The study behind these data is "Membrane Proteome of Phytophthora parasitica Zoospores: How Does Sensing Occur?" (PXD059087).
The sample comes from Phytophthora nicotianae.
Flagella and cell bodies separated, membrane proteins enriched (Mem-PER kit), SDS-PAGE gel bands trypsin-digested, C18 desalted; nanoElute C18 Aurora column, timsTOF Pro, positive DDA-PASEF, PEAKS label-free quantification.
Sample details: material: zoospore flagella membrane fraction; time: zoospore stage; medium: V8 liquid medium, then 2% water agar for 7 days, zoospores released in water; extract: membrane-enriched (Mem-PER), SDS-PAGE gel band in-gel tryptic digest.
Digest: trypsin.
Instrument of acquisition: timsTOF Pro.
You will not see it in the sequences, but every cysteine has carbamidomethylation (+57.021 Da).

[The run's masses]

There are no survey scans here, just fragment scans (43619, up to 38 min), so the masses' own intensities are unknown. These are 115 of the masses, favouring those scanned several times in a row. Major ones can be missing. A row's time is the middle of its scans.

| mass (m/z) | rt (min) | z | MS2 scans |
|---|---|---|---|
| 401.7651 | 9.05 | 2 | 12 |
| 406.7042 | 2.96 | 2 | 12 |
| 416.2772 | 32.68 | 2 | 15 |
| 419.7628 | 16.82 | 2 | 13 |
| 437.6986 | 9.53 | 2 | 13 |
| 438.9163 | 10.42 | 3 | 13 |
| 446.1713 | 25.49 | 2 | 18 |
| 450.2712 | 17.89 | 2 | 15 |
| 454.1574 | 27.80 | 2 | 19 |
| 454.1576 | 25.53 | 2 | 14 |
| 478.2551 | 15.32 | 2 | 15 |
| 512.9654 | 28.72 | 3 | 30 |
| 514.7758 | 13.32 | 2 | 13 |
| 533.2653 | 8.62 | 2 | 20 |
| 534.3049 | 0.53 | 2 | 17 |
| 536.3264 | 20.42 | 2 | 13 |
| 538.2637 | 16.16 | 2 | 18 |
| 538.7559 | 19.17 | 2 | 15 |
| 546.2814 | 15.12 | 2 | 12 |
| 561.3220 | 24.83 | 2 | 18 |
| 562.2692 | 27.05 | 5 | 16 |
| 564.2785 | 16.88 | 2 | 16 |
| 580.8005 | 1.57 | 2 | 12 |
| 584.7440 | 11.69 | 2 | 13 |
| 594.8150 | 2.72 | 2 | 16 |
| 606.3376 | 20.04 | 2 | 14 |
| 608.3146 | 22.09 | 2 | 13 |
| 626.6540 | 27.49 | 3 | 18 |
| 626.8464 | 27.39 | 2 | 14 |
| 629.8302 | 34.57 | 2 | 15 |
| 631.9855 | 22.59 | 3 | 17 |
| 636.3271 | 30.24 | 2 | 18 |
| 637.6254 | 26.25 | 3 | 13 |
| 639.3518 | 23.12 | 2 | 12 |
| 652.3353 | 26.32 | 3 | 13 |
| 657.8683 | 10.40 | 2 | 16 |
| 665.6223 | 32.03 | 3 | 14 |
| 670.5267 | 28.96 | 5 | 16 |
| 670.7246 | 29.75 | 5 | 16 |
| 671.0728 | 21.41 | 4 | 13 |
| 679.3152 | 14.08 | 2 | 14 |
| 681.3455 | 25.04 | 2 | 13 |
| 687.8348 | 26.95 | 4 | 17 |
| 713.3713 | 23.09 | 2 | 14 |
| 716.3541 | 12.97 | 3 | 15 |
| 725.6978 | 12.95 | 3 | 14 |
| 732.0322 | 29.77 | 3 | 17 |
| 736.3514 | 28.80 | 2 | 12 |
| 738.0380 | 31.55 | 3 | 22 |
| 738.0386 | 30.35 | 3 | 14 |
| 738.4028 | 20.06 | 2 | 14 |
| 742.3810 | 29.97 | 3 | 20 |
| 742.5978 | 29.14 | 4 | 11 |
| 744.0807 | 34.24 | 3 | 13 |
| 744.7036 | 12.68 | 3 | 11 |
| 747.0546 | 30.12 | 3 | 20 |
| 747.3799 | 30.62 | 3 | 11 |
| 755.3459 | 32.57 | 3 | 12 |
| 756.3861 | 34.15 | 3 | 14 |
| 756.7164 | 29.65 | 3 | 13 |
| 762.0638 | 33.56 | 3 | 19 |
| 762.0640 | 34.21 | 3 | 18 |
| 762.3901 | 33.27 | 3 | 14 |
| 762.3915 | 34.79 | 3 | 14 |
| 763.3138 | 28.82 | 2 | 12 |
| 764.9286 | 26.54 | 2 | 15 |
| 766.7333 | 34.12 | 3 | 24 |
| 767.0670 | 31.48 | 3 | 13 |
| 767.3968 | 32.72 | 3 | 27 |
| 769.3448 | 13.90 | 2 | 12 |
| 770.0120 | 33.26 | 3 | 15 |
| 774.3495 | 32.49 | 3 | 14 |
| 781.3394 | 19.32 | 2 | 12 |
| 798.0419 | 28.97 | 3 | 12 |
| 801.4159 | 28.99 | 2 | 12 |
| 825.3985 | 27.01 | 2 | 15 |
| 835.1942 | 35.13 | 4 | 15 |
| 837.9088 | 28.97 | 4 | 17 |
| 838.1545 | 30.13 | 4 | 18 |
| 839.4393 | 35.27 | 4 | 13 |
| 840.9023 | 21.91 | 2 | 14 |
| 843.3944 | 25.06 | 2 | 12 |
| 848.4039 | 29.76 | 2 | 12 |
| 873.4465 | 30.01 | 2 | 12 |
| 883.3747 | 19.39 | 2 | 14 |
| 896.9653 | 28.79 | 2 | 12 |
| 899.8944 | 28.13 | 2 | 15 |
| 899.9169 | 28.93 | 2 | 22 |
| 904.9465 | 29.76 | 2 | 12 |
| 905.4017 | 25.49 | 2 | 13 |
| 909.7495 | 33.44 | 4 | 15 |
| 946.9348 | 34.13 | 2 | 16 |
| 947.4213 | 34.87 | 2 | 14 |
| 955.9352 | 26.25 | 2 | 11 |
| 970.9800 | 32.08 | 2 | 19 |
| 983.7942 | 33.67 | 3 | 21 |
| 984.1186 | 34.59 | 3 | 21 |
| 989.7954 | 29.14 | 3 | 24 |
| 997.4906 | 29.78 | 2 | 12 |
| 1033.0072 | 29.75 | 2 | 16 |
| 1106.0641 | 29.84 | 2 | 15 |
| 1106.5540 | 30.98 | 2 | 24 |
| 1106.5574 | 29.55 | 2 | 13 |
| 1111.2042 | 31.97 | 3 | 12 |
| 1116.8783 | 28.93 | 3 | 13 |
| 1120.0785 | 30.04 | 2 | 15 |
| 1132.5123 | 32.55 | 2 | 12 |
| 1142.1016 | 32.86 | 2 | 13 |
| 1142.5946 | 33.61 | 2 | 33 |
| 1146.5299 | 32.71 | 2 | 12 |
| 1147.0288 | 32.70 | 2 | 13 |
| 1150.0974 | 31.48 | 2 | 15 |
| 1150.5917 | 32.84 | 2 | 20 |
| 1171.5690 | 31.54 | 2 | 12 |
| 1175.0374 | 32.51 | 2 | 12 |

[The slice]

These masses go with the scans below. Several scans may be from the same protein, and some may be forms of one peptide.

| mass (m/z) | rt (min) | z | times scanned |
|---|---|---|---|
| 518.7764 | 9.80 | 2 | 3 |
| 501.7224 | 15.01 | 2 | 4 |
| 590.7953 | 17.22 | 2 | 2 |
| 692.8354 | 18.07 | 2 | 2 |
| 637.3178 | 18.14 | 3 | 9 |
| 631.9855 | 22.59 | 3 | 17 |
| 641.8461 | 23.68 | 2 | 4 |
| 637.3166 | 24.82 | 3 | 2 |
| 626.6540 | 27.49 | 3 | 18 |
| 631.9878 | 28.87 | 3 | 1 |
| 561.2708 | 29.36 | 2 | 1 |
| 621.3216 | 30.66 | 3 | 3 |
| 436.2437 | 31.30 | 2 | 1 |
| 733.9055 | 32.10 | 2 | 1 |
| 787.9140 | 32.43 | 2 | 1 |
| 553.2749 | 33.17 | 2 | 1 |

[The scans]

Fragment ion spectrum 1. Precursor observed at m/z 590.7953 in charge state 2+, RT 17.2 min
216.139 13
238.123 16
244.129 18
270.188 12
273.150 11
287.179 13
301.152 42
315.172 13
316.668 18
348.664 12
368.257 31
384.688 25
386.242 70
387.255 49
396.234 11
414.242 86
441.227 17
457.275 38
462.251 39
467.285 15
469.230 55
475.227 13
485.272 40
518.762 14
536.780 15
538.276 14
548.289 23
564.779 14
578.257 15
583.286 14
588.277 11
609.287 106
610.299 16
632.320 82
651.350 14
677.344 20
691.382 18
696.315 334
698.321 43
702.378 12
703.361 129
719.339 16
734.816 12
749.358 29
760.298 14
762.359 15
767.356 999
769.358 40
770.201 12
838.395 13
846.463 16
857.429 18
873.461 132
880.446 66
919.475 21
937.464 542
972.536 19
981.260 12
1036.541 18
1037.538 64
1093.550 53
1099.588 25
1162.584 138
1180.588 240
Top hit: SGVGIASM[+15.9949]GVMR, 99%
Source protein: V-type proton ATPase proteolipid subunit (AM587_10011802, W2LAN8)
Fragment assignments:
216.139 13 ?
238.123 16 ?
244.129 18 b3
270.188 12 ?
273.150 11 ?
287.179 13 ?
301.152 42 b4
315.172 13 ?
316.668 18 ?
348.664 12 y6^2+
368.257 31 ?
384.688 25 ?
386.242 70 a5
387.255 49 ?
396.234 11 ?
414.242 86 b5
441.227 17 ?
457.275 38 a6
462.251 39 y4
467.285 15 ?
469.230 55 y9^2+
475.227 13 ?
485.272 40 b6
518.762 14 y10^2+
536.780 15 ?
538.276 14 y11-H2O^2+
548.289 23 ?
564.779 14 ?
578.257 15 ?
583.286 14 ?
588.277 11 ?
609.287 106 y5
610.299 16 ?
632.320 82 y6-CH4SO
651.350 14 ?
677.344 20 ?
691.382 18 ?
696.315 334 y6
698.321 43 ?
702.378 12 ?
703.361 129 y7-CH4SO
719.339 16 b8
734.816 12 ?
749.358 29 y7-H2O
760.298 14 ?
762.359 15 ?
767.356 999 y7
769.358 40 ?
770.201 12 ?
838.395 13 ?
846.463 16 ?
857.429 18 b10-H2O
873.461 132 y9-CH4SO
880.446 66 y8
919.475 21 ?
937.464 542 y9
972.536 19 y10-CH4SO
981.260 12 ?
1036.541 18 y10
1037.538 64 ?
1093.550 53 y11
1099.588 25 ?
1162.584 138 ?
1180.588 240 precursor

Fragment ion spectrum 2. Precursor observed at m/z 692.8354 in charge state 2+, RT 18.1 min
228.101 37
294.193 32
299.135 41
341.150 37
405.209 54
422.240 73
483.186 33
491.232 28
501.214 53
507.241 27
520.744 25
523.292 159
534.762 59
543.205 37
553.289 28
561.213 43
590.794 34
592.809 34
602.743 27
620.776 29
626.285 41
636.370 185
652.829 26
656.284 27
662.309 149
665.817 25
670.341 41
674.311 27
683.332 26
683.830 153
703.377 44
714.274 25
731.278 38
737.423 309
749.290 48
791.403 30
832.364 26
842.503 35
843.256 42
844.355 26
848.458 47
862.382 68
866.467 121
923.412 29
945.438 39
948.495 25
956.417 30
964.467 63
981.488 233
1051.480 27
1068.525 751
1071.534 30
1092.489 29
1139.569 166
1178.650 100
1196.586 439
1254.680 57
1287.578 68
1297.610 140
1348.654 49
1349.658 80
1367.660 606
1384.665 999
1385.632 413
Top hit: STGASDETLTQFK, 99%
Source protein: D-threonine aldolase (AM587_10010820, W2G5I8)
Fragment assignments:
228.101 37 b3-H2O
294.193 32 ?
299.135 41 b4-H2O
341.150 37 ?
405.209 54 y3-NH3
422.240 73 y3
483.186 33 ?
491.232 28 ?
501.214 53 ?
507.241 27 ?
520.744 25 ?
523.292 159 y4
534.762 59 y9^2+
543.205 37 ?
553.289 28 ?
561.213 43 ?
590.794 34 ?
592.809 34 ?
602.743 27 ?
620.776 29 ?
626.285 41 ?
636.370 185 y5
652.829 26 ?
656.284 27 ?
662.309 149 ?
665.817 25 ?
670.341 41 ?
674.311 27 ?
683.332 26 ?
683.830 153 precursor-H2O^2+
703.377 44 ?
714.274 25 ?
731.278 38 b8-H2O
737.423 309 y6
749.290 48 b8
791.403 30 ?
832.364 26 ?
842.503 35 ?
843.256 42 ?
844.355 26 b9-H2O
848.458 47 y7-H2O
862.382 68 b9
866.467 121 y7
923.412 29 ?
945.438 39 ?
948.495 25 ?
956.417 30 ?
964.467 63 y8-NH3
981.488 233 y8
1051.480 27 y9-NH3
1068.525 751 y9
1071.534 30 ?
1092.489 29 ?
1139.569 166 y10
1178.650 100 ?
1196.586 439 y11
1254.680 57 ?
1287.578 68 ?
1297.610 140 y12
1348.654 49 ?
1349.658 80 ?
1367.660 606 ?
1384.665 999 precursor
1385.632 413 ?

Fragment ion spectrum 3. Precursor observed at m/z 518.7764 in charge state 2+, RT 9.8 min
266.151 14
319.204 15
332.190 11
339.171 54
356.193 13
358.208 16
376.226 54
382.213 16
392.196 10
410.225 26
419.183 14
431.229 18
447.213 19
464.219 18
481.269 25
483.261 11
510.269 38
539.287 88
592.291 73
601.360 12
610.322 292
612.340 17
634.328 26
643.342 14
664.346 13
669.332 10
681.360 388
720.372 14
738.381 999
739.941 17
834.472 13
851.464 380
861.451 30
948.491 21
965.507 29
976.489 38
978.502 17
Top hit: ANLGAAYGTAK, 99%
Source protein: V-type proton ATPase proteolipid subunit (AM587_10011802, W2LAN8)
Fragment assignments:
266.151 14 ?
319.204 15 ?
332.190 11 ?
339.171 54 b4-NH3
356.193 13 b4
358.208 16 y4-H2O
376.226 54 y4
382.213 16 ?
392.196 10 ?
410.225 26 ?
419.183 14 ?
431.229 18 ?
447.213 19 ?
464.219 18 ?
481.269 25 ?
483.261 11 y10^2+
510.269 38 precursor-NH3^2+
539.287 88 y5
592.291 73 ?
601.360 12 ?
610.322 292 y6
612.340 17 ?
634.328 26 ?
643.342 14 ?
664.346 13 ?
669.332 10 ?
681.360 388 y7
720.372 14 y8-H2O
738.381 999 y8
739.941 17 ?
834.472 13 ?
851.464 380 y9
861.451 30 ?
948.491 21 y10-NH3
965.507 29 y10
976.489 38 ?
978.502 17 ?

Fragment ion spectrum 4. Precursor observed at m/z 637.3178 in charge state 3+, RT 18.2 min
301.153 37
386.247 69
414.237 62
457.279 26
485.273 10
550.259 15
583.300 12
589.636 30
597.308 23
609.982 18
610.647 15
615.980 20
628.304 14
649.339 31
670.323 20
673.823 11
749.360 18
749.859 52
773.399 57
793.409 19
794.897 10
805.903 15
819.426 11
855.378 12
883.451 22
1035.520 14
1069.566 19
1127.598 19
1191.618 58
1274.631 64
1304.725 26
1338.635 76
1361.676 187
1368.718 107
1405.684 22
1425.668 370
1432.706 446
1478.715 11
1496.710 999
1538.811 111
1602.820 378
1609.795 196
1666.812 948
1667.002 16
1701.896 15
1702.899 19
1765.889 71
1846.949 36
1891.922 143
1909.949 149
Top hit: SGVGIASMGVM[+31.9898]RPELAM[+15.9949]R, 20%; or SGVGIASM[+31.9898]GVMRPELAM[+15.9949]R, 10%; or SGVGIASM[+31.9898]GVM[+15.9949]RPELAMR, 5%
Localization is not certain.
Source protein: V-type proton ATPase proteolipid subunit (AM587_10011802, W2LAN8), if the peptide is right
Fragment assignments, assuming the first:
301.153 37 b4
386.247 69 ?
414.237 62 b5
457.279 26 a6
485.273 10 b6
550.259 15 ?
583.300 12 ?
589.636 30 ?
597.308 23 ?
609.982 18 ?
610.647 15 ?
615.980 20 ?
628.304 14 ?
649.339 31 ?
670.323 20 ?
673.823 11 ?
749.360 18 ?
749.859 52 ?
773.399 57 ?
793.409 19 ?
794.897 10 b16^2+
805.903 15 ?
819.426 11 ?
855.378 12 ?
883.451 22 y16^2+
1035.520 14 ?
1069.566 19 ?
1127.598 19 ?
1191.618 58 ?
1274.631 64 ?
1304.725 26 ?
1338.635 76 y11
1361.676 187 y12-CH4SO
1368.718 107 ?
1405.684 22 ?
1425.668 370 y12
1432.706 446 y13-CH4SO
1478.715 11 y13-H2O
1496.710 999 y13
1538.811 111 ?
1602.820 378 y15-CH4SO
1609.795 196 y14
1666.812 948 y15
1667.002 16 ?
1701.896 15 y16-CH4SO
1702.899 19 y16-CH4SO M+1
1765.889 71 y16
1846.949 36 ?
1891.922 143 ?
1909.949 149 precursor

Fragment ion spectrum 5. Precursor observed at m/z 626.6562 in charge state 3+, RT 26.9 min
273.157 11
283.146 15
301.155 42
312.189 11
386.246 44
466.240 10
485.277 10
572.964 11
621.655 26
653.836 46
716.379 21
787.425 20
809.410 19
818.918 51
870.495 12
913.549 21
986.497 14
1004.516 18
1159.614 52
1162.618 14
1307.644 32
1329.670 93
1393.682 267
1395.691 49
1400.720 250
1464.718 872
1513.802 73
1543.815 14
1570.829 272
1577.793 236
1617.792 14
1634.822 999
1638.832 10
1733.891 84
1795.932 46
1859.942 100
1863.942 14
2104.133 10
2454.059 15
Compared with scan 1, the neutral mass is about 697.37 Da heavier. Recurring here: that scan's b4 and b6. Moved by the same mass: scan 1's y4 to 1159.614 (y10 here), y6 to 1393.682 (y12 here), y7 to 1464.718 (y13 here), y8 to 1577.793 (y14 here), y9 to 1634.822 (y15 here).
Top hit: SGVGIASM[+15.9949]GVMRPELAMR, 90%
Source protein: V-type proton ATPase proteolipid subunit (AM587_10011802, W2LAN8)
Fragment assignments:
273.157 11 a4
283.146 15 ?
301.155 42 b4
312.189 11 ?
386.246 44 ?
466.240 10 ?
485.277 10 b6
572.964 11 ?
621.655 26 ?
653.836 46 y11^2+
716.379 21 y6
787.425 20 ?
809.410 19 y15-NH3^2+
818.918 51 ?
870.495 12 ?
913.549 21 ?
986.497 14 y8-NH3
1004.516 18 ?
1159.614 52 y10
1162.618 14 ?
1307.644 32 ?
1329.670 93 ?
1393.682 267 y12
1395.691 49 ?
1400.720 250 y13-CH4SO
1464.718 872 y13
1513.802 73 y14-CH4SO
1543.815 14 ?
1570.829 272 y15-CH4SO
1577.793 236 y14
1617.792 14 y15-NH3
1634.822 999 y15
1638.832 10 ?
1733.891 84 y16
1795.932 46 ?
1859.942 100 ?
1863.942 14 ?
2104.133 10 ?
2454.059 15 ?

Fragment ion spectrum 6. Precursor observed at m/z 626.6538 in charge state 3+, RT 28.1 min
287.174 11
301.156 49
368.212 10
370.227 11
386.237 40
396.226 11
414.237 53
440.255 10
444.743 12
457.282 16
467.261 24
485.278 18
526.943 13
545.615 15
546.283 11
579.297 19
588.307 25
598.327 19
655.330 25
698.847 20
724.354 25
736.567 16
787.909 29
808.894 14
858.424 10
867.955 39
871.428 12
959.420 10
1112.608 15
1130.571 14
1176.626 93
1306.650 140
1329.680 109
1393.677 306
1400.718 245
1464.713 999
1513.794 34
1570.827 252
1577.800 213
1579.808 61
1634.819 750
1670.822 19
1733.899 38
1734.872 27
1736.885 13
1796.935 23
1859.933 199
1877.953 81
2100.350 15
The same precursor as scan 5. A modification may sit on another residue here, which would move the fragments between the two sites. Shared peaks include scan 5's b4, b6, y12, y13, y14, y15 and y16.
Top hit: SGVGIASMGVMRPELAM[+15.9949]R, 75%; or SGVGIASMGVM[+15.9949]RPELAMR, 10%
Localization is not certain.
Source protein: V-type proton ATPase proteolipid subunit (AM587_10011802, W2LAN8)
Fragment assignments, assuming the first:
287.174 11 ?
301.156 49 b4
368.212 10 ?
370.227 11 ?
386.237 40 ?
396.226 11 b5-H2O
414.237 53 b5
440.255 10 ?
444.743 12 y7^2+
457.282 16 a6
467.261 24 b6-H2O
485.278 18 b6
526.943 13 ?
545.615 15 y15^3+
546.283 11 ?
579.297 19 y10-H2O^2+
588.307 25 y10^2+
598.327 19 ?
655.330 25 ?
698.847 20 ?
724.354 25 y13-NH3^2+
736.567 16 ?
787.909 29 ?
808.894 14 ?
858.424 10 ?
867.955 39 ?
871.428 12 ?
959.420 10 ?
1112.608 15 ?
1130.571 14 ?
1176.626 93 ?
1306.650 140 y11
1329.680 109 y12-CH4SO
1393.677 306 y12
1400.718 245 y13-CH4SO
1464.713 999 y13
1513.794 34 ?
1570.827 252 y15-CH4SO
1577.800 213 y14
1579.808 61 ?
1634.819 750 y15
1670.822 19 ?
1733.899 38 y16
1734.872 27 ?
1736.885 13 ?
1796.935 23 ?
1859.933 199 ?
1877.953 81 precursor
2100.350 15 ?

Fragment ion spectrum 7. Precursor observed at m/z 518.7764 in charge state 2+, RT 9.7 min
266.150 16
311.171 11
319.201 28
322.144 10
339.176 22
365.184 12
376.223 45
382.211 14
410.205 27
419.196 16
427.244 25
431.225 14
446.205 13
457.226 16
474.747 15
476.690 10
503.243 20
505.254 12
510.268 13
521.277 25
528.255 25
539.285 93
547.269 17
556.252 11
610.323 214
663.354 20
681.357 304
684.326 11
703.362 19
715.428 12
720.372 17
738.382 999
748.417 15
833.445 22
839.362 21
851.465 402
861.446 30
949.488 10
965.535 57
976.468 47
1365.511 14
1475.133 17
Same precursor as scan 3 and at about the same time. Recurring here: that scan's y4, y5, y6, y7, y8 and y9.
Top hit: ANLGAAYGTAK, 99%
Source protein: V-type proton ATPase proteolipid subunit (AM587_10011802, W2LAN8)
Fragment assignments:
266.150 16 ?
311.171 11 ?
319.201 28 y3
322.144 10 int. YGT
339.176 22 ?
365.184 12 ?
376.223 45 y4
382.211 14 ?
410.205 27 b5-NH3
419.196 16 ?
427.244 25 ?
431.225 14 ?
446.205 13 ?
457.226 16 ?
474.747 15 y10-NH3^2+
476.690 10 ?
503.243 20 ?
505.254 12 ?
510.268 13 precursor-NH3^2+
521.277 25 y5-H2O
528.255 25 ?
539.285 93 y5
547.269 17 ?
556.252 11 ?
610.323 214 y6
663.354 20 y7-H2O
681.357 304 y7
684.326 11 ?
703.362 19 ?
715.428 12 ?
720.372 17 y8-H2O
738.382 999 y8
748.417 15 ?
833.445 22 y9-H2O
839.362 21 ?
851.465 402 y9
861.446 30 ?
949.488 10 ?
965.535 57 ?
976.468 47 ?
1365.511 14 ?
1475.133 17 ?

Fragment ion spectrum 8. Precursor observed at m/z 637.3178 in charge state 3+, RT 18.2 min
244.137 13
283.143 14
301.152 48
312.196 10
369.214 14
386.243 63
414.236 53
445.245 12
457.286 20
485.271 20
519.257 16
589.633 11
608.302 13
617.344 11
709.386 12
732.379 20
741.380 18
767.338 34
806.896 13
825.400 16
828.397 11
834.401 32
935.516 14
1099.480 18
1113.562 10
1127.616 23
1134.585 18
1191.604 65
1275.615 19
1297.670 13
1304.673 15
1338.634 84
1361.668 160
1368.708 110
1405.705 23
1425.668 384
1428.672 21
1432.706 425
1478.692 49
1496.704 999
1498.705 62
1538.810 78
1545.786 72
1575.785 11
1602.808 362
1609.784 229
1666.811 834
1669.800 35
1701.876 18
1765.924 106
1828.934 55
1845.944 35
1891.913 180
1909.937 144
Top hit: SGVGIASM[+15.9949]GVM[+31.9898]RPELAMR, 15%; or SGVGIASM[+15.9949]GVMRPELAM[+31.9898]R, 10%; or SGVGIASMGVM[+31.9898]RPELAM[+15.9949]R, 10%
Localization is not certain.
Source protein: V-type proton ATPase proteolipid subunit (AM587_10011802, W2LAN8), if the peptide is right
Fragment assignments, assuming the first:
244.137 13 ?
283.143 14 b4-H2O
301.152 48 b4
312.196 10 ?
369.214 14 ?
386.243 63 a5
414.236 53 b5
445.245 12 ?
457.286 20 ?
485.271 20 b6
519.257 16 ?
589.633 11 ?
608.302 13 y17^3+
617.344 11 ?
709.386 12 ?
732.379 20 ?
741.380 18 ?
767.338 34 ?
806.896 13 ?
825.400 16 y15-NH3^2+
828.397 11 ?
834.401 32 ?
935.516 14 ?
1099.480 18 ?
1113.562 10 ?
1127.616 23 ?
1134.585 18 y9
1191.604 65 y10
1275.615 19 ?
1297.670 13 ?
1304.673 15 ?
1338.634 84 y11
1361.668 160 y12-CH4SO
1368.708 110 ?
1405.705 23 ?
1425.668 384 y12
1428.672 21 ?
1432.706 425 y13-CH4SO
1478.692 49 y13-H2O
1496.704 999 y13
1498.705 62 ?
1538.810 78 ?
1545.786 72 y14-CH4SO
1575.785 11 ?
1602.808 362 y15-CH4SO
1609.784 229 y14
1666.811 834 y15
1669.800 35 ?
1701.876 18 y16-CH4SO
1765.924 106 ?
1828.934 55 ?
1845.944 35 ?
1891.913 180 ?
1909.937 144 precursor

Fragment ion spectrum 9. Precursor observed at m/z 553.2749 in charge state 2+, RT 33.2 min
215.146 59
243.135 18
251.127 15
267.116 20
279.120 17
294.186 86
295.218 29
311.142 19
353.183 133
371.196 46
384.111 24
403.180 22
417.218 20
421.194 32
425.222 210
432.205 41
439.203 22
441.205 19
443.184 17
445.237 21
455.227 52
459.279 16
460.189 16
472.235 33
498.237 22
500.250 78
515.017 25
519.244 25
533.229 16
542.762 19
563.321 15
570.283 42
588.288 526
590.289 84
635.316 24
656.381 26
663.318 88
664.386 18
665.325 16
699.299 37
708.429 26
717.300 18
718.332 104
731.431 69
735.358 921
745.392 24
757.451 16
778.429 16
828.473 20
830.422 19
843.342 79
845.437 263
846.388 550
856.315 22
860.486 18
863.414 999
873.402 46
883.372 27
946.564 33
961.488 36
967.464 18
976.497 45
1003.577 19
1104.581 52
Top hit: ELQFYMFK, 99%
Source protein: D-threonine aldolase (AM587_10010820, W2G5I8)
Fragment assignments:
215.146 59 ?
243.135 18 b2
251.127 15 ?
267.116 20 ?
279.120 17 int. MF
294.186 86 y2
295.218 29 ?
311.142 19 int. FY
353.183 133 b3-H2O
371.196 46 b3
384.111 24 ?
403.180 22 ?
417.218 20 ?
421.194 32 ?
425.222 210 y3
432.205 41 y6^2+
439.203 22 int. QFY
441.205 19 ?
443.184 17 ?
445.237 21 ?
455.227 52 ?
459.279 16 ?
460.189 16 ?
472.235 33 ?
498.237 22 ?
500.250 78 b4-H2O
515.017 25 ?
519.244 25 ?
533.229 16 ?
542.762 19 ?
563.321 15 ?
570.283 42 ?
588.288 526 y4
590.289 84 ?
635.316 24 ?
656.381 26 ?
663.318 88 b5-H2O
664.386 18 ?
665.325 16 ?
699.299 37 ?
708.429 26 ?
717.300 18 ?
718.332 104 y5-NH3
731.431 69 ?
735.358 921 y5
745.392 24 ?
757.451 16 ?
778.429 16 ?
828.473 20 ?
830.422 19 ?
843.342 79 ?
845.437 263 ?
846.388 550 y6-NH3
856.315 22 ?
860.486 18 ?
863.414 999 y6
873.402 46 ?
883.372 27 ?
946.564 33 ?
961.488 36 ?
967.464 18 ?
976.497 45 y7
1003.577 19 ?
1104.581 52 ?

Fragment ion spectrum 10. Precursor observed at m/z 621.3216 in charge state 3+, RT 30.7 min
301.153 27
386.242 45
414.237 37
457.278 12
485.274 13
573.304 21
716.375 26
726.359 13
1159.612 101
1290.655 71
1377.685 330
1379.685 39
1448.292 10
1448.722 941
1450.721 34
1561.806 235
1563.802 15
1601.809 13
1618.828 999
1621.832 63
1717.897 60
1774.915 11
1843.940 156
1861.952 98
Compared with scan 5, this peptide measures about 16.00 Da lighter. Shared peaks include scan 5's b4, b6, y6 and y10. Shifted by that mass: scan 5's y12 to 1377.685, y13 to 1448.722, y14 to 1561.806, y15 to 1618.828, y16 to 1717.897.
Top hit: SGVGIASMGVMRPELAMR, 99%
Source protein: V-type proton ATPase proteolipid subunit (AM587_10011802, W2LAN8)
Fragment assignments:
301.153 27 b4
386.242 45 a5
414.237 37 b5
457.278 12 a6
485.274 13 b6
573.304 21 y16^3+
716.375 26 y6
726.359 13 ?
1159.612 101 y10
1290.655 71 y11
1377.685 330 y12
1379.685 39 ?
1448.292 10 ?
1448.722 941 y13
1450.721 34 ?
1561.806 235 y14
1563.802 15 ?
1601.809 13 y15-NH3
1618.828 999 y15
1621.832 63 ?
1717.897 60 y16
1774.915 11 y17
1843.940 156 ?
1861.952 98 precursor

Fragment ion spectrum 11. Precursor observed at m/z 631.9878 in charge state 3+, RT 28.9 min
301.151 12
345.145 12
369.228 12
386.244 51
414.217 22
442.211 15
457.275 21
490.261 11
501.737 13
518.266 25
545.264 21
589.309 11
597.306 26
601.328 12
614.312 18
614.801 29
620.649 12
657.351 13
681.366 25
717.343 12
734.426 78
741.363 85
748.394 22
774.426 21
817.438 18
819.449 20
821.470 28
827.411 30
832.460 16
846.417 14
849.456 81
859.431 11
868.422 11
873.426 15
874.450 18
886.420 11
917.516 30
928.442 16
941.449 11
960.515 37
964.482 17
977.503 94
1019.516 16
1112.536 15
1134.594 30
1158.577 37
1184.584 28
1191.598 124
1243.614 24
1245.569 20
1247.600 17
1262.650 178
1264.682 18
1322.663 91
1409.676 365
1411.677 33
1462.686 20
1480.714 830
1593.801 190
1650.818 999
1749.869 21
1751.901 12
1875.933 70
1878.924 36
Relative to scan 5, this peptide measures about 15.99 Da heavier. The peaks in common include that scan's b4. Moved by the same mass: that scan's y12 to 1409.676, y13 to 1480.714, y14 to 1593.801, y15 to 1650.818, y16 to 1749.869.
Top hit: SGVGIASMGVM[+15.9949]RPELAM[+15.9949]R, 80%; or SGVGIASM[+15.9949]GVM[+15.9949]RPELAMR, 10%; or SGVGIASM[+15.9949]GVMRPELAM[+15.9949]R, 5%
Localization is not certain.
Source protein: V-type proton ATPase proteolipid subunit (AM587_10011802, W2LAN8)
Fragment assignments, assuming the first:
301.151 12 b4
345.145 12 ?
369.228 12 ?
386.244 51 ?
414.217 22 ?
442.211 15 ?
457.275 21 ?
490.261 11 ?
501.737 13 ?
518.266 25 y8^2+
545.264 21 ?
589.309 11 ?
597.306 26 ?
601.328 12 ?
614.312 18 ?
614.801 29 ?
620.649 12 ?
657.351 13 ?
681.366 25 ?
717.343 12 ?
734.426 78 ?
741.363 85 ?
748.394 22 ?
774.426 21 ?
817.438 18 ?
819.449 20 ?
821.470 28 ?
827.411 30 ?
832.460 16 ?
846.417 14 ?
849.456 81 ?
859.431 11 b10
868.422 11 ?
873.426 15 ?
874.450 18 ?
886.420 11 ?
917.516 30 ?
928.442 16 ?
941.449 11 ?
960.515 37 ?
964.482 17 ?
977.503 94 ?
1019.516 16 ?
1112.536 15 ?
1134.594 30 y9
1158.577 37 ?
1184.584 28 ?
1191.598 124 y10
1243.614 24 ?
1245.569 20 ?
1247.600 17 ?
1262.650 178 ?
1264.682 18 ?
1322.663 91 y11
1409.676 365 y12
1411.677 33 ?
1462.686 20 y13-H2O
1480.714 830 y13
1593.801 190 y14
1650.818 999 y15
1749.869 21 y16
1751.901 12 ?
1875.933 70 ?
1878.924 36 ?

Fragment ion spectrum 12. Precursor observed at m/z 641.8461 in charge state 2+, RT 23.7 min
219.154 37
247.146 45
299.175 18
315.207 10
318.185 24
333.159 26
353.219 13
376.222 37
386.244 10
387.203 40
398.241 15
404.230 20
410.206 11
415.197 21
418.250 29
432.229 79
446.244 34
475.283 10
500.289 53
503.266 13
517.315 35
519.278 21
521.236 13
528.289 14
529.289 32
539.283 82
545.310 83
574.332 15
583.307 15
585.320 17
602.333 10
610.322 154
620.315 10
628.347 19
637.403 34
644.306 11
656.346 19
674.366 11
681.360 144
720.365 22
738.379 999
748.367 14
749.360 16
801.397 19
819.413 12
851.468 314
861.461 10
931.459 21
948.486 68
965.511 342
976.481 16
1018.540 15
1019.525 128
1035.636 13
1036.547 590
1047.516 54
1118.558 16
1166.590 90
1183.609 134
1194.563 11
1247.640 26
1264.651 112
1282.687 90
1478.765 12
Compared with scan 3, this peptide measures about 246.14 Da heavier. Recurring here: scan 3's y4, y5, y6, y7, y8, y9 and y10. Shifted by that mass: scan 3's b4 to 602.333 (b6 here).
Top hit: VFANLGAAYGTAK, 99%
Source protein: V-type proton ATPase proteolipid subunit (AM587_10011802, W2LAN8)
Fragment assignments:
219.154 37 a2
247.146 45 b2
299.175 18 int. ANL
315.207 10 ?
318.185 24 b3
333.159 26 int. FAN
353.219 13 ?
376.222 37 y4
386.244 10 ?
387.203 40 ?
398.241 15 ?
404.230 20 a4
410.206 11 ?
415.197 21 b4-NH3
418.250 29 ?
432.229 79 b4
446.244 34 int. FANL
475.283 10 ?
500.289 53 ?
503.266 13 ?
517.315 35 a5
519.278 21 ?
521.236 13 ?
528.289 14 b5-NH3
529.289 32 ?
539.283 82 y5
545.310 83 b5
574.332 15 ?
583.307 15 y12-H2O^2+
585.320 17 ?
602.333 10 b6
610.322 154 y6
620.315 10 ?
628.347 19 ?
637.403 34 ?
644.306 11 ?
656.346 19 b7-NH3
674.366 11 ?
681.360 144 y7
720.365 22 y8-H2O
738.379 999 y8
748.367 14 ?
749.360 16 ?
801.397 19 ?
819.413 12 ?
851.468 314 y9
861.461 10 ?
931.459 21 ?
948.486 68 y10-NH3
965.511 342 y10
976.481 16 ?
1018.540 15 y11-H2O
1019.525 128 y11-NH3
1035.636 13 ?
1036.547 590 y11
1047.516 54 ?
1118.558 16 b12-H2O
1166.590 90 y12-NH3
1183.609 134 y12
1194.563 11 ?
1247.640 26 ?
1264.651 112 ?
1282.687 90 precursor
1478.765 12 ?

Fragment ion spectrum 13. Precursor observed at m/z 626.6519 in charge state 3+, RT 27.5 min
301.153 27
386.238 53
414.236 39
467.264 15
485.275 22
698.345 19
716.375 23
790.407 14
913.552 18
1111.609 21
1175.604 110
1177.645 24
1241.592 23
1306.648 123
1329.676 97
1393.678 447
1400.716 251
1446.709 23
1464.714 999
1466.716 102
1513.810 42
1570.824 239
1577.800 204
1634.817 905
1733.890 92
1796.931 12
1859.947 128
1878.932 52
The same precursor as scan 5. A modification may sit on another residue here, which would move the fragments between the two sites. Shared peaks include scan 5's b4, b6, y6, y12, y13, y14, y15 and y16.
Top hit: SGVGIASMGVM[+15.9949]RPELAMR, 85%
Source protein: V-type proton ATPase proteolipid subunit (AM587_10011802, W2LAN8)
Fragment assignments:
301.153 27 b4
386.238 53 a5
414.236 39 b5
467.264 15 b6-H2O
485.275 22 b6
698.345 19 ?
716.375 23 y6
790.407 14 ?
913.552 18 ?
1111.609 21 y10-CH4SO
1175.604 110 y10
1177.645 24 ?
1241.592 23 ?
1306.648 123 y11
1329.676 97 y12-CH4SO
1393.678 447 y12
1400.716 251 y13-CH4SO
1446.709 23 y13-H2O
1464.714 999 y13
1466.716 102 ?
1513.810 42 y14-CH4SO
1570.824 239 y15-CH4SO
1577.800 204 y14
1634.817 905 y15
1733.890 92 y16
1796.931 12 ?
1859.947 128 ?
1878.932 52 ?

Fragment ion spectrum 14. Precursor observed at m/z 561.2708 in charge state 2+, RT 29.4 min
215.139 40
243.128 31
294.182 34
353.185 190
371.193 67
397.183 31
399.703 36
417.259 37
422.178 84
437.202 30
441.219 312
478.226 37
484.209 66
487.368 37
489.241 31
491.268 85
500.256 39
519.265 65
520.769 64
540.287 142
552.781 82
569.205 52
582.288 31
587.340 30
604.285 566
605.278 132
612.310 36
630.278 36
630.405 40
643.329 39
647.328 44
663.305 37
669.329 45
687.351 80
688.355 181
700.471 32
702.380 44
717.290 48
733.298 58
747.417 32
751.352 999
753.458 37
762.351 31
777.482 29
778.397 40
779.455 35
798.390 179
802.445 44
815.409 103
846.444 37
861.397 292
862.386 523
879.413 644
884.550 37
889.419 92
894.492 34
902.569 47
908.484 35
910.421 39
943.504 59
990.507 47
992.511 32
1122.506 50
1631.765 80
Against scan 9, this peptide measures about 15.99 Da heavier. The peaks in common include scan 9's b3 and y2. Moved by the same mass: scan 9's y3 to 441.219, y4 to 604.285, y5 to 751.352, y6 to 879.413.
Top hit: ELQFYM[+15.9949]FK, 99%
Source protein: D-threonine aldolase (AM587_10010820, W2G5I8)
Fragment assignments:
215.139 40 a2
243.128 31 ?
294.182 34 y2
353.185 190 b3-H2O
371.193 67 b3
397.183 31 ?
399.703 36 ?
417.259 37 ?
422.178 84 ?
437.202 30 ?
441.219 312 y3
478.226 37 ?
484.209 66 ?
487.368 37 ?
489.241 31 ?
491.268 85 ?
500.256 39 b4-H2O
519.265 65 ?
520.769 64 ?
540.287 142 y4-CH4SO
552.781 82 ?
569.205 52 ?
582.288 31 ?
587.340 30 ?
604.285 566 y4
605.278 132 ?
612.310 36 ?
630.278 36 ?
630.405 40 ?
643.329 39 ?
647.328 44 ?
663.305 37 ?
669.329 45 ?
687.351 80 y5-CH4SO
688.355 181 ?
700.471 32 ?
702.380 44 ?
717.290 48 ?
733.298 58 ?
747.417 32 ?
751.352 999 y5
753.458 37 ?
762.351 31 ?
777.482 29 ?
778.397 40 ?
779.455 35 ?
798.390 179 ?
802.445 44 ?
815.409 103 y6-CH4SO
846.444 37 ?
861.397 292 ?
862.386 523 y6-NH3
879.413 644 y6
884.550 37 ?
889.419 92 ?
894.492 34 ?
902.569 47 ?
908.484 35 ?
910.421 39 ?
943.504 59 ?
990.507 47 ?
992.511 32 ?
1122.506 50 ?
1631.765 80 ?

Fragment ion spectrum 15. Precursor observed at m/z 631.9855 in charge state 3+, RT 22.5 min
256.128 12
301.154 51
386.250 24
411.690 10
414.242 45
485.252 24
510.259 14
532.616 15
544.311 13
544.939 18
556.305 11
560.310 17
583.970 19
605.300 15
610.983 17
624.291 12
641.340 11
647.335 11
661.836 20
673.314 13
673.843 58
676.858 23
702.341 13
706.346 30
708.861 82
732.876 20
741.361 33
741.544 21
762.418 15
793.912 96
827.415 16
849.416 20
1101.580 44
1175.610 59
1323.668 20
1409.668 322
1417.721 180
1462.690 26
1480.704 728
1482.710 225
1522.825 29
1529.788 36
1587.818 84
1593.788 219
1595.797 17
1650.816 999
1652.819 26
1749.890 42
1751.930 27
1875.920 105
Relative to scan 5, the neutral mass is about 15.99 Da heavier. The peaks in common include that scan's b4. Moved by the same mass: that scan's y10 to 1175.610, y12 to 1409.668, y13 to 1480.704, y14 to 1593.788, y15 to 1650.816.
Top hit: SGVGIASM[+15.9949]GVM[+15.9949]RPELAMR, 50%; or SGVGIASM[+15.9949]GVMRPELAM[+15.9949]R, 35%
Localization is not certain.
Source protein: V-type proton ATPase proteolipid subunit (AM587_10011802, W2LAN8)
Fragment assignments, assuming the first:
256.128 12 ?
301.154 51 b4
386.250 24 ?
411.690 10 ?
414.242 45 b5
485.252 24 ?
510.259 14 y8^2+
532.616 15 ?
544.311 13 ?
544.939 18 ?
556.305 11 ?
560.310 17 ?
583.970 19 y16^3+
605.300 15 ?
610.983 17 ?
624.291 12 ?
641.340 11 ?
647.335 11 ?
661.836 20 ?
673.314 13 ?
673.843 58 ?
676.858 23 ?
702.341 13 ?
706.346 30 ?
708.861 82 ?
732.876 20 ?
741.361 33 ?
741.544 21 ?
762.418 15 ?
793.912 96 ?
827.415 16 ?
849.416 20 ?
1101.580 44 ?
1175.610 59 y10
1323.668 20 ?
1409.668 322 y12
1417.721 180 ?
1462.690 26 y13-H2O
1480.704 728 y13
1482.710 225 ?
1522.825 29 ?
1529.788 36 y14-CH4SO
1587.818 84 ?
1593.788 219 y14
1595.797 17 ?
1650.816 999 y15
1652.819 26 ?
1749.890 42 y16
1751.930 27 ?
1875.920 105 ?

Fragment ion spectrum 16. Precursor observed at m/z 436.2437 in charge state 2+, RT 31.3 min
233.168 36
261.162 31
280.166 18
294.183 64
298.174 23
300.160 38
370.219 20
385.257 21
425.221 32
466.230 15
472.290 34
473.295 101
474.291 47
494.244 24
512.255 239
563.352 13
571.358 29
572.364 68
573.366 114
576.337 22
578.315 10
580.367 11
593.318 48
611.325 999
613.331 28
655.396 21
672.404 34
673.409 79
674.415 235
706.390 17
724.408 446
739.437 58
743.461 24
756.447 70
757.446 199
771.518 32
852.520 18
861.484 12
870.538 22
Top hit: FLVSMFK, 98%
Source protein: D-threonine aldolase (AM587_10010820, W2G5I8)
Fragment assignments:
233.168 36 a2
261.162 31 b2
280.166 18 ?
294.183 64 y2
298.174 23 ?
300.160 38 ?
370.219 20 ?
385.257 21 ?
425.221 32 y3
466.230 15 ?
472.290 34 ?
473.295 101 ?
474.291 47 ?
494.244 24 y4-H2O
512.255 239 y4
563.352 13 ?
571.358 29 ?
572.364 68 ?
573.366 114 ?
576.337 22 ?
578.315 10 ?
580.367 11 ?
593.318 48 y5-H2O
611.325 999 y5
613.331 28 ?
655.396 21 ?
672.404 34 ?
673.409 79 ?
674.415 235 ?
706.390 17 y6-H2O
724.408 446 y6
739.437 58 ?
743.461 24 ?
756.447 70 ?
757.446 199 ?
771.518 32 ?
852.520 18 ?
861.484 12 ?
870.538 22 ?

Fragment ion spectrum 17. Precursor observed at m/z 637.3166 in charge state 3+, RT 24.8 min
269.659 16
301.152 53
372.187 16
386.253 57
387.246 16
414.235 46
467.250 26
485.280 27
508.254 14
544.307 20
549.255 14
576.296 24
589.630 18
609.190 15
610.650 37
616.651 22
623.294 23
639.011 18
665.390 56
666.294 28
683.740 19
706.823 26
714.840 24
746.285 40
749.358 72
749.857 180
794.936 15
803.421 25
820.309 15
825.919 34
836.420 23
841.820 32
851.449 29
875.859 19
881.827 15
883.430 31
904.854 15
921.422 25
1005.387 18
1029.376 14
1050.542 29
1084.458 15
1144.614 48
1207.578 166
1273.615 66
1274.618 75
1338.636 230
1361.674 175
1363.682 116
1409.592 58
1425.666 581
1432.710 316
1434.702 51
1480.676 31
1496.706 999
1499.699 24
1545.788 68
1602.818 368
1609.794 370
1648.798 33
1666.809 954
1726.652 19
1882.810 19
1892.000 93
Top hit: SGVGIASMGVM[+15.9949]RPELAM[+31.9898]R, 30%
Source protein: V-type proton ATPase proteolipid subunit (AM587_10011802, W2LAN8), if the peptide is right
Fragment assignments:
269.659 16 ?
301.152 53 b4
372.187 16 ?
386.253 57 ?
387.246 16 ?
414.235 46 b5
467.250 26 ?
485.280 27 ?
508.254 14 ?
544.307 20 ?
549.255 14 ?
576.296 24 ?
589.630 18 ?
609.190 15 ?
610.650 37 ?
616.651 22 ?
623.294 23 ?
639.011 18 ?
665.390 56 ?
666.294 28 ?
683.740 19 ?
706.823 26 ?
714.840 24 ?
746.285 40 ?
749.358 72 ?
749.857 180 ?
794.936 15 ?
803.421 25 ?
820.309 15 ?
825.919 34 ?
836.420 23 ?
841.820 32 ?
851.449 29 ?
875.859 19 ?
881.827 15 ?
883.430 31 ?
904.854 15 ?
921.422 25 ?
1005.387 18 ?
1029.376 14 ?
1050.542 29 ?
1084.458 15 ?
1144.614 48 ?
1207.578 166 ?
1273.615 66 ?
1274.618 75 ?
1338.636 230 y11
1361.674 175 y12-CH4SO
1363.682 116 ?
1409.592 58 ?
1425.666 581 y12
1432.710 316 y13-CH4SO
1434.702 51 ?
1480.676 31 ?
1496.706 999 y13
1499.699 24 ?
1545.788 68 y14-CH4SO
1602.818 368 y15-CH4SO
1609.794 370 y14
1648.798 33 y15-H2O
1666.809 954 y15
1726.652 19 ?
1882.810 19 ?
1892.000 93 ?

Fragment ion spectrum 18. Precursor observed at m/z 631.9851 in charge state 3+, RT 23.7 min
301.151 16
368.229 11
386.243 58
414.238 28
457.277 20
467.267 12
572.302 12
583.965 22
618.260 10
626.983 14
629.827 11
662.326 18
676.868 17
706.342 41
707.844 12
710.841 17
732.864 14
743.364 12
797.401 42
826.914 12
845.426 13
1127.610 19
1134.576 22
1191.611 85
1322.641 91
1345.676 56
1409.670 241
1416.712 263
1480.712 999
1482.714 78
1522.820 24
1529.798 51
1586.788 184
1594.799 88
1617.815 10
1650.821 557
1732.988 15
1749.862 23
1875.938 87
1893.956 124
Against scan 5, the neutral mass is about 15.99 Da heavier. Recurring here: that scan's b4. Shifted by that mass: scan 5's y12 to 1409.670, y13 to 1480.712, y15 to 1650.821, y16 to 1749.862.
Top hit: SGVGIASMGVM[+15.9949]RPELAM[+15.9949]R, 85%
Source protein: V-type proton ATPase proteolipid subunit (AM587_10011802, W2LAN8)
Fragment assignments:
301.151 16 b4
368.229 11 ?
386.243 58 a5
414.238 28 b5
457.277 20 ?
467.267 12 b6-H2O
572.302 12 b7
583.965 22 y16^3+
618.260 10 ?
626.983 14 ?
629.827 11 ?
662.326 18 ?
676.868 17 ?
706.342 41 ?
707.844 12 ?
710.841 17 ?
732.864 14 ?
743.364 12 ?
797.401 42 y14^2+
826.914 12 ?
845.426 13 ?
1127.610 19 ?
1134.576 22 y9
1191.611 85 y10
1322.641 91 y11
1345.676 56 y12-CH4SO
1409.670 241 y12
1416.712 263 y13-CH4SO
1480.712 999 y13
1482.714 78 ?
1522.820 24 ?
1529.798 51 y14-CH4SO
1586.788 184 ?
1594.799 88 ?
1617.815 10 ?
1650.821 557 y15
1732.988 15 ?
1749.862 23 y16
1875.938 87 ?
1893.956 124 ?

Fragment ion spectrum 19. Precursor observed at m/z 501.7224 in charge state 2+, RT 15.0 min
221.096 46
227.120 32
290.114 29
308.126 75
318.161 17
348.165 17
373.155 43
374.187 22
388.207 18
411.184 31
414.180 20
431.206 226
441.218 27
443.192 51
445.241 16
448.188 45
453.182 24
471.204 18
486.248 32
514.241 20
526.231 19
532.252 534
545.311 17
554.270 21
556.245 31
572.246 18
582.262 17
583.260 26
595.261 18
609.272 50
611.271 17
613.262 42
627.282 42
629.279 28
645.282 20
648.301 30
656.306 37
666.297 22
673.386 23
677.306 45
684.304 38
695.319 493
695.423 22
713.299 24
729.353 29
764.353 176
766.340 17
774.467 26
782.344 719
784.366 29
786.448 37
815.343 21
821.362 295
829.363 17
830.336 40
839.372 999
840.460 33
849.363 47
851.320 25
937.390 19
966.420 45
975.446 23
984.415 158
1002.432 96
Top hit: YGSYTGFAH, 99%
Source protein: V-type proton ATPase proteolipid subunit (AM587_10011802, W2LAN8)
Fragment assignments:
221.096 46 b2
227.120 32 ?
290.114 29 b3-H2O
308.126 75 b3
318.161 17 ?
348.165 17 y6^2+
373.155 43 ?
374.187 22 y3
388.207 18 ?
411.184 31 y8-H2O^2+
414.180 20 ?
431.206 226 y4
441.218 27 ?
443.192 51 ?
445.241 16 ?
448.188 45 ?
453.182 24 b4-H2O
471.204 18 ?
486.248 32 ?
514.241 20 y5-H2O
526.231 19 ?
532.252 534 y5
545.311 17 ?
554.270 21 ?
556.245 31 ?
572.246 18 b5
582.262 17 ?
583.260 26 ?
595.261 18 ?
609.272 50 ?
611.271 17 ?
613.262 42 ?
627.282 42 ?
629.279 28 ?
645.282 20 ?
648.301 30 ?
656.306 37 ?
666.297 22 ?
673.386 23 ?
677.306 45 y6-H2O
684.304 38 ?
695.319 493 y6
695.423 22 ?
713.299 24 ?
729.353 29 ?
764.353 176 y7-H2O
766.340 17 ?
774.467 26 ?
782.344 719 y7
784.366 29 ?
786.448 37 ?
815.343 21 ?
821.362 295 y8-H2O
829.363 17 b8-H2O
830.336 40 ?
839.372 999 y8
840.460 33 ?
849.363 47 ?
851.320 25 ?
937.390 19 ?
966.420 45 ?
975.446 23 ?
984.415 158 ?
1002.432 96 precursor

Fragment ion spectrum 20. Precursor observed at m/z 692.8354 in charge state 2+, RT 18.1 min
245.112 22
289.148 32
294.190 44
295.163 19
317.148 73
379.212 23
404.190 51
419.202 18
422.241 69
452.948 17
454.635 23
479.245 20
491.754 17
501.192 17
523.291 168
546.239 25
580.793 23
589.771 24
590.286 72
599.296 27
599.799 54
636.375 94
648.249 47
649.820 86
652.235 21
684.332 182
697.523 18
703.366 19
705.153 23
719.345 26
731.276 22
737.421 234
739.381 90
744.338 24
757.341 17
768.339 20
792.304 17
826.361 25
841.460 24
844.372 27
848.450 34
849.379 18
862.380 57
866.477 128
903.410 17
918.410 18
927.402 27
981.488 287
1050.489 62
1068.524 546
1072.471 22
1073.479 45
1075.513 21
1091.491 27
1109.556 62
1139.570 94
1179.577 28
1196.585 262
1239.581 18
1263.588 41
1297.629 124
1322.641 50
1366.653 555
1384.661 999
The same precursor as scan 2 and at about the same time. The peaks in common include scan 2's y4, y5, y6, y8, y9, y10, y11 and y12.
Top hit: STGASDETLTQFK, 99%
Source protein: D-threonine aldolase (AM587_10010820, W2G5I8)
Fragment assignments:
245.112 22 ?
289.148 32 ?
294.190 44 ?
295.163 19 ?
317.148 73 b4
379.212 23 ?
404.190 51 ?
419.202 18 ?
422.241 69 y3
452.948 17 ?
454.635 23 ?
479.245 20 ?
491.754 17 ?
501.192 17 b6-H2O
523.291 168 y4
546.239 25 ?
580.793 23 ?
589.771 24 ?
590.286 72 y11-NH3^2+
599.296 27 ?
599.799 54 ?
636.375 94 y5
648.249 47 b7
649.820 86 ?
652.235 21 ?
684.332 182 precursor-NH3^2+
697.523 18 ?
703.366 19 ?
705.153 23 ?
719.345 26 ?
731.276 22 ?
737.421 234 y6
739.381 90 ?
744.338 24 ?
757.341 17 ?
768.339 20 ?
792.304 17 ?
826.361 25 ?
841.460 24 ?
844.372 27 b9-H2O
848.450 34 y7-H2O
849.379 18 ?
862.380 57 b9
866.477 128 ?
903.410 17 ?
918.410 18 ?
927.402 27 ?
981.488 287 y8
1050.489 62 ?
1068.524 546 y9
1072.471 22 ?
1073.479 45 b11-H2O
1075.513 21 ?
1091.491 27 b11
1109.556 62 ?
1139.570 94 y10
1179.577 28 ?
1196.585 262 y11
1239.581 18 ?
1263.588 41 ?
1297.629 124 y12
1322.641 50 ?
1366.653 555 ?
1384.661 999 precursor

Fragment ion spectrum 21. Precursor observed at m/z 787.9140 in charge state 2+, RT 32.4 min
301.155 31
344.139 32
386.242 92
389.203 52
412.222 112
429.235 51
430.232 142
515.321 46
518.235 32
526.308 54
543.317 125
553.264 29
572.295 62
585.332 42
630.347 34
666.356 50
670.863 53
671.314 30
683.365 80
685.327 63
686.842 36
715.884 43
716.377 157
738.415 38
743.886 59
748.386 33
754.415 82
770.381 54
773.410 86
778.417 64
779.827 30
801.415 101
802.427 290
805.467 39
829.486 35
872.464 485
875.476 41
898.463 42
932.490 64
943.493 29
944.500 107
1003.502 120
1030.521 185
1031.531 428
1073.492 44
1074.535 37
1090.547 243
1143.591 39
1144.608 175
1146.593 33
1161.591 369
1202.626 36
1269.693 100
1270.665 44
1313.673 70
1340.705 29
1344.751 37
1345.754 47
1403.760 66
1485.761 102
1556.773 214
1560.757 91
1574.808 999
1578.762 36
Against scan 10, the neutral mass is about 287.13 Da lighter. Shared peaks include scan 10's b4. Shifted by that mass: that scan's y6 to 429.235 (y4 here), y10 to 872.464 (y8 here), y12 to 1090.547 (y10 here), y13 to 1161.591 (y11 here).
Top hit: SGVGIASMGVMRPELA, 99%
Source protein: V-type proton ATPase proteolipid subunit (AM587_10011802, W2LAN8)
Fragment assignments:
301.155 31 b4
344.139 32 ?
386.242 92 ?
389.203 52 ?
412.222 112 ?
429.235 51 y4
430.232 142 ?
515.321 46 ?
518.235 32 ?
526.308 54 ?
543.317 125 ?
553.264 29 ?
572.295 62 b7
585.332 42 y5
630.347 34 ?
666.356 50 y13^2+
670.863 53 ?
671.314 30 ?
683.365 80 ?
685.327 63 b8-H2O
686.842 36 b14^2+
715.884 43 y14^2+
716.377 157 y6
738.415 38 ?
743.886 59 ?
748.386 33 ?
754.415 82 ?
770.381 54 ?
773.410 86 ?
778.417 64 ?
779.827 30 ?
801.415 101 ?
802.427 290 ?
805.467 39 ?
829.486 35 ?
872.464 485 y8
875.476 41 ?
898.463 42 ?
932.490 64 ?
943.493 29 ?
944.500 107 ?
1003.502 120 y9
1030.521 185 ?
1031.531 428 ?
1073.492 44 y10-NH3
1074.535 37 ?
1090.547 243 y10
1143.591 39 ?
1144.608 175 ?
1146.593 33 b12
1161.591 369 y11
1202.626 36 ?
1269.693 100 ?
1270.665 44 ?
1313.673 70 y13-H2O
1340.705 29 ?
1344.751 37 ?
1345.754 47 ?
1403.760 66 ?
1485.761 102 b15
1556.773 214 ?
1560.757 91 ?
1574.808 999 precursor
1578.762 36 ?

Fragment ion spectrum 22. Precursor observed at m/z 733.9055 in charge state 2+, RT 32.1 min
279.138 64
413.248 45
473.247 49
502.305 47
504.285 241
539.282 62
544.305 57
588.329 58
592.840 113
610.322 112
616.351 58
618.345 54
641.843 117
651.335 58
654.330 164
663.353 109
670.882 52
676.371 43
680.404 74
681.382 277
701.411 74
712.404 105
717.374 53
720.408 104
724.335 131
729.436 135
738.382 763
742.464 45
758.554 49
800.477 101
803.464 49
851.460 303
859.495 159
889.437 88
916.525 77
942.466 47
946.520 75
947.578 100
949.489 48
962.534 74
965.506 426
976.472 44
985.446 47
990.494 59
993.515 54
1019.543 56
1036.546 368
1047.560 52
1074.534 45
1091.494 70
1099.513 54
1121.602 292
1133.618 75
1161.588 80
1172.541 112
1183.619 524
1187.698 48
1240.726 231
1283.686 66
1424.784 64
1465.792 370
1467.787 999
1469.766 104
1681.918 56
Compared with scan 12, the neutral mass is about 184.12 Da heavier. The peaks in common include that scan's y5, y6, y8, y9, y10, y11 and y12. Shifted by that mass: scan 12's b3 to 502.305 (b5 here), b4 to 616.351 (b6 here), b5 to 729.436 (b7 here).
Top hit: ALVFANLGAAYGTAK, 99%
Source protein: V-type proton ATPase proteolipid subunit (AM587_10011802, W2LAN8)
Fragment assignments:
279.138 64 ?
413.248 45 b4-H2O
473.247 49 ?
502.305 47 b5
504.285 241 ?
539.282 62 y5
544.305 57 ?
588.329 58 ?
592.840 113 ?
610.322 112 y6
616.351 58 b6
618.345 54 ?
641.843 117 y13^2+
651.335 58 ?
654.330 164 ?
663.353 109 y7-H2O
670.882 52 ?
676.371 43 ?
680.404 74 ?
681.382 277 ?
701.411 74 ?
712.404 105 b7-NH3
717.374 53 ?
720.408 104 ?
724.335 131 ?
729.436 135 b7
738.382 763 y8
742.464 45 ?
758.554 49 ?
800.477 101 ?
803.464 49 ?
851.460 303 y9
859.495 159 ?
889.437 88 ?
916.525 77 ?
942.466 47 ?
946.520 75 ?
947.578 100 ?
949.489 48 ?
962.534 74 ?
965.506 426 y10
976.472 44 ?
985.446 47 ?
990.494 59 ?
993.515 54 ?
1019.543 56 ?
1036.546 368 y11
1047.560 52 ?
1074.534 45 ?
1091.494 70 ?
1099.513 54 ?
1121.602 292 ?
1133.618 75 ?
1161.588 80 ?
1172.541 112 ?
1183.619 524 y12
1187.698 48 ?
1240.726 231 ?
1283.686 66 ?
1424.784 64 ?
1465.792 370 ?
1467.787 999 ?
1469.766 104 ?
1681.918 56 ?

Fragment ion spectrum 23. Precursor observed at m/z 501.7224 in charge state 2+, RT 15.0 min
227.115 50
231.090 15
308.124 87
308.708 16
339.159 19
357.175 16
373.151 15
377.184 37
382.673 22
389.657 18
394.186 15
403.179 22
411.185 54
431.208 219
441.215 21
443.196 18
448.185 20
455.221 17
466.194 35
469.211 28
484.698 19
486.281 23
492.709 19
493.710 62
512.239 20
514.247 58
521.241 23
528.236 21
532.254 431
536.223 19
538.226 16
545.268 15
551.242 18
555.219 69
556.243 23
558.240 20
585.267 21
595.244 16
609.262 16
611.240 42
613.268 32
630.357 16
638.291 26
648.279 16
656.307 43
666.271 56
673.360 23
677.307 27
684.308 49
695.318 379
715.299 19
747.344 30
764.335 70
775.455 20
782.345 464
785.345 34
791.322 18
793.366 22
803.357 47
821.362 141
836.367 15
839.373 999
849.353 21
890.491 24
The same precursor as scan 19 and at about the same time. Shared peaks include scan 19's b3, y4, y5, y6, y7 and y8.
Top hit: YGSYTGFAH, 99%
Source protein: V-type proton ATPase proteolipid subunit (AM587_10011802, W2LAN8)
Fragment assignments:
227.115 50 y2
231.090 15 ?
308.124 87 b3
308.708 16 ?
339.159 19 y6-H2O^2+
357.175 16 ?
373.151 15 ?
377.184 37 int. TGFA
382.673 22 y7-H2O^2+
389.657 18 ?
394.186 15 ?
403.179 22 ?
411.185 54 y8-H2O^2+
431.208 219 y4
441.215 21 ?
443.196 18 ?
448.185 20 ?
455.221 17 ?
466.194 35 ?
469.211 28 int. YTGF
484.698 19 ?
486.281 23 ?
492.709 19 ?
493.710 62 ?
512.239 20 ?
514.247 58 y5-H2O
521.241 23 ?
528.236 21 ?
532.254 431 y5
536.223 19 ?
538.226 16 ?
545.268 15 ?
551.242 18 ?
555.219 69 ?
556.243 23 ?
558.240 20 ?
585.267 21 ?
595.244 16 ?
609.262 16 ?
611.240 42 ?
613.268 32 ?
630.357 16 ?
638.291 26 ?
648.279 16 ?
656.307 43 ?
666.271 56 ?
673.360 23 ?
677.307 27 y6-H2O
684.308 49 ?
695.318 379 y6
715.299 19 ?
747.344 30 ?
764.335 70 y7-H2O
775.455 20 ?
782.345 464 y7
785.345 34 ?
791.322 18 ?
793.366 22 ?
803.357 47 ?
821.362 141 y8-H2O
836.367 15 ?
839.373 999 y8
849.353 21 ?
890.491 24 ?

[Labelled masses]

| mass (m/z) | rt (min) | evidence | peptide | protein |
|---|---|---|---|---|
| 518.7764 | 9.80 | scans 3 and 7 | ANLGAAYGTAK | V-type proton ATPase proteolipid subunit (W2LAN8) |
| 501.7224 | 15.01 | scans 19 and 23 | YGSYTGFAH | V-type proton ATPase proteolipid subunit (W2LAN8) |
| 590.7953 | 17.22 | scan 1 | SGVGIASM[+15.9949]GVMR | V-type proton ATPase proteolipid subunit (W2LAN8) |
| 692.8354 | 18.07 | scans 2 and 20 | STGASDETLTQFK | D-threonine aldolase (W2G5I8) |
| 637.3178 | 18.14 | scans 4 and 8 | SGVGIASMGVM[+31.9898]RPELAM[+15.9949]R (only a guess) | V-type proton ATPase proteolipid subunit (W2LAN8), if the peptide is right |
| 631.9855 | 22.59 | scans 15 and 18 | SGVGIASMGVM[+15.9949]RPELAM[+15.9949]R | V-type proton ATPase proteolipid subunit (W2LAN8) |
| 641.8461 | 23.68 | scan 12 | VFANLGAAYGTAK | V-type proton ATPase proteolipid subunit (W2LAN8) |
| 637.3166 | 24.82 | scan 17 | SGVGIASMGVM[+15.9949]RPELAM[+31.9898]R (only a guess) | V-type proton ATPase proteolipid subunit (W2LAN8), if the peptide is right |
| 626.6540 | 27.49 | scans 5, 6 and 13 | SGVGIASM[+15.9949]GVMRPELAMR | V-type proton ATPase proteolipid subunit (W2LAN8) |
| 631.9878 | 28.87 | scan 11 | SGVGIASMGVM[+15.9949]RPELAM[+15.9949]R (site uncertain) | V-type proton ATPase proteolipid subunit (W2LAN8) |
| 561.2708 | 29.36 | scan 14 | ELQFYM[+15.9949]FK | D-threonine aldolase (W2G5I8) |
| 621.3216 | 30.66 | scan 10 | SGVGIASMGVMRPELAMR | V-type proton ATPase proteolipid subunit (W2LAN8) |
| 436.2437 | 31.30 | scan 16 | FLVSMFK | D-threonine aldolase (W2G5I8) |
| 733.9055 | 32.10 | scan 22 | ALVFANLGAAYGTAK | V-type proton ATPase proteolipid subunit (W2LAN8) |
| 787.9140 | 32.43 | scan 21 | SGVGIASMGVMRPELA | V-type proton ATPase proteolipid subunit (W2LAN8) |
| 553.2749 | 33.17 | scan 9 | ELQFYMFK | D-threonine aldolase (W2G5I8) |

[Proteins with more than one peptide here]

- Scans 1, 3, 5, 6, 7, 10, 11, 12, 13, 15, 18, 19, 21, 22 and 23: 7 peptides of V-type proton ATPase proteolipid subunit (AM587_10011802, W2LAN8). These scans cover residues 25-57 and 93-101 of its 171 residues. Scans 4, 8 and 17 may belong here too.
- Scans 2, 9, 14, 16 and 20: 3 peptides of D-threonine aldolase (AM587_10010820, W2G5I8). These scans cover residues 111-123 and 132-146 of its 180 residues.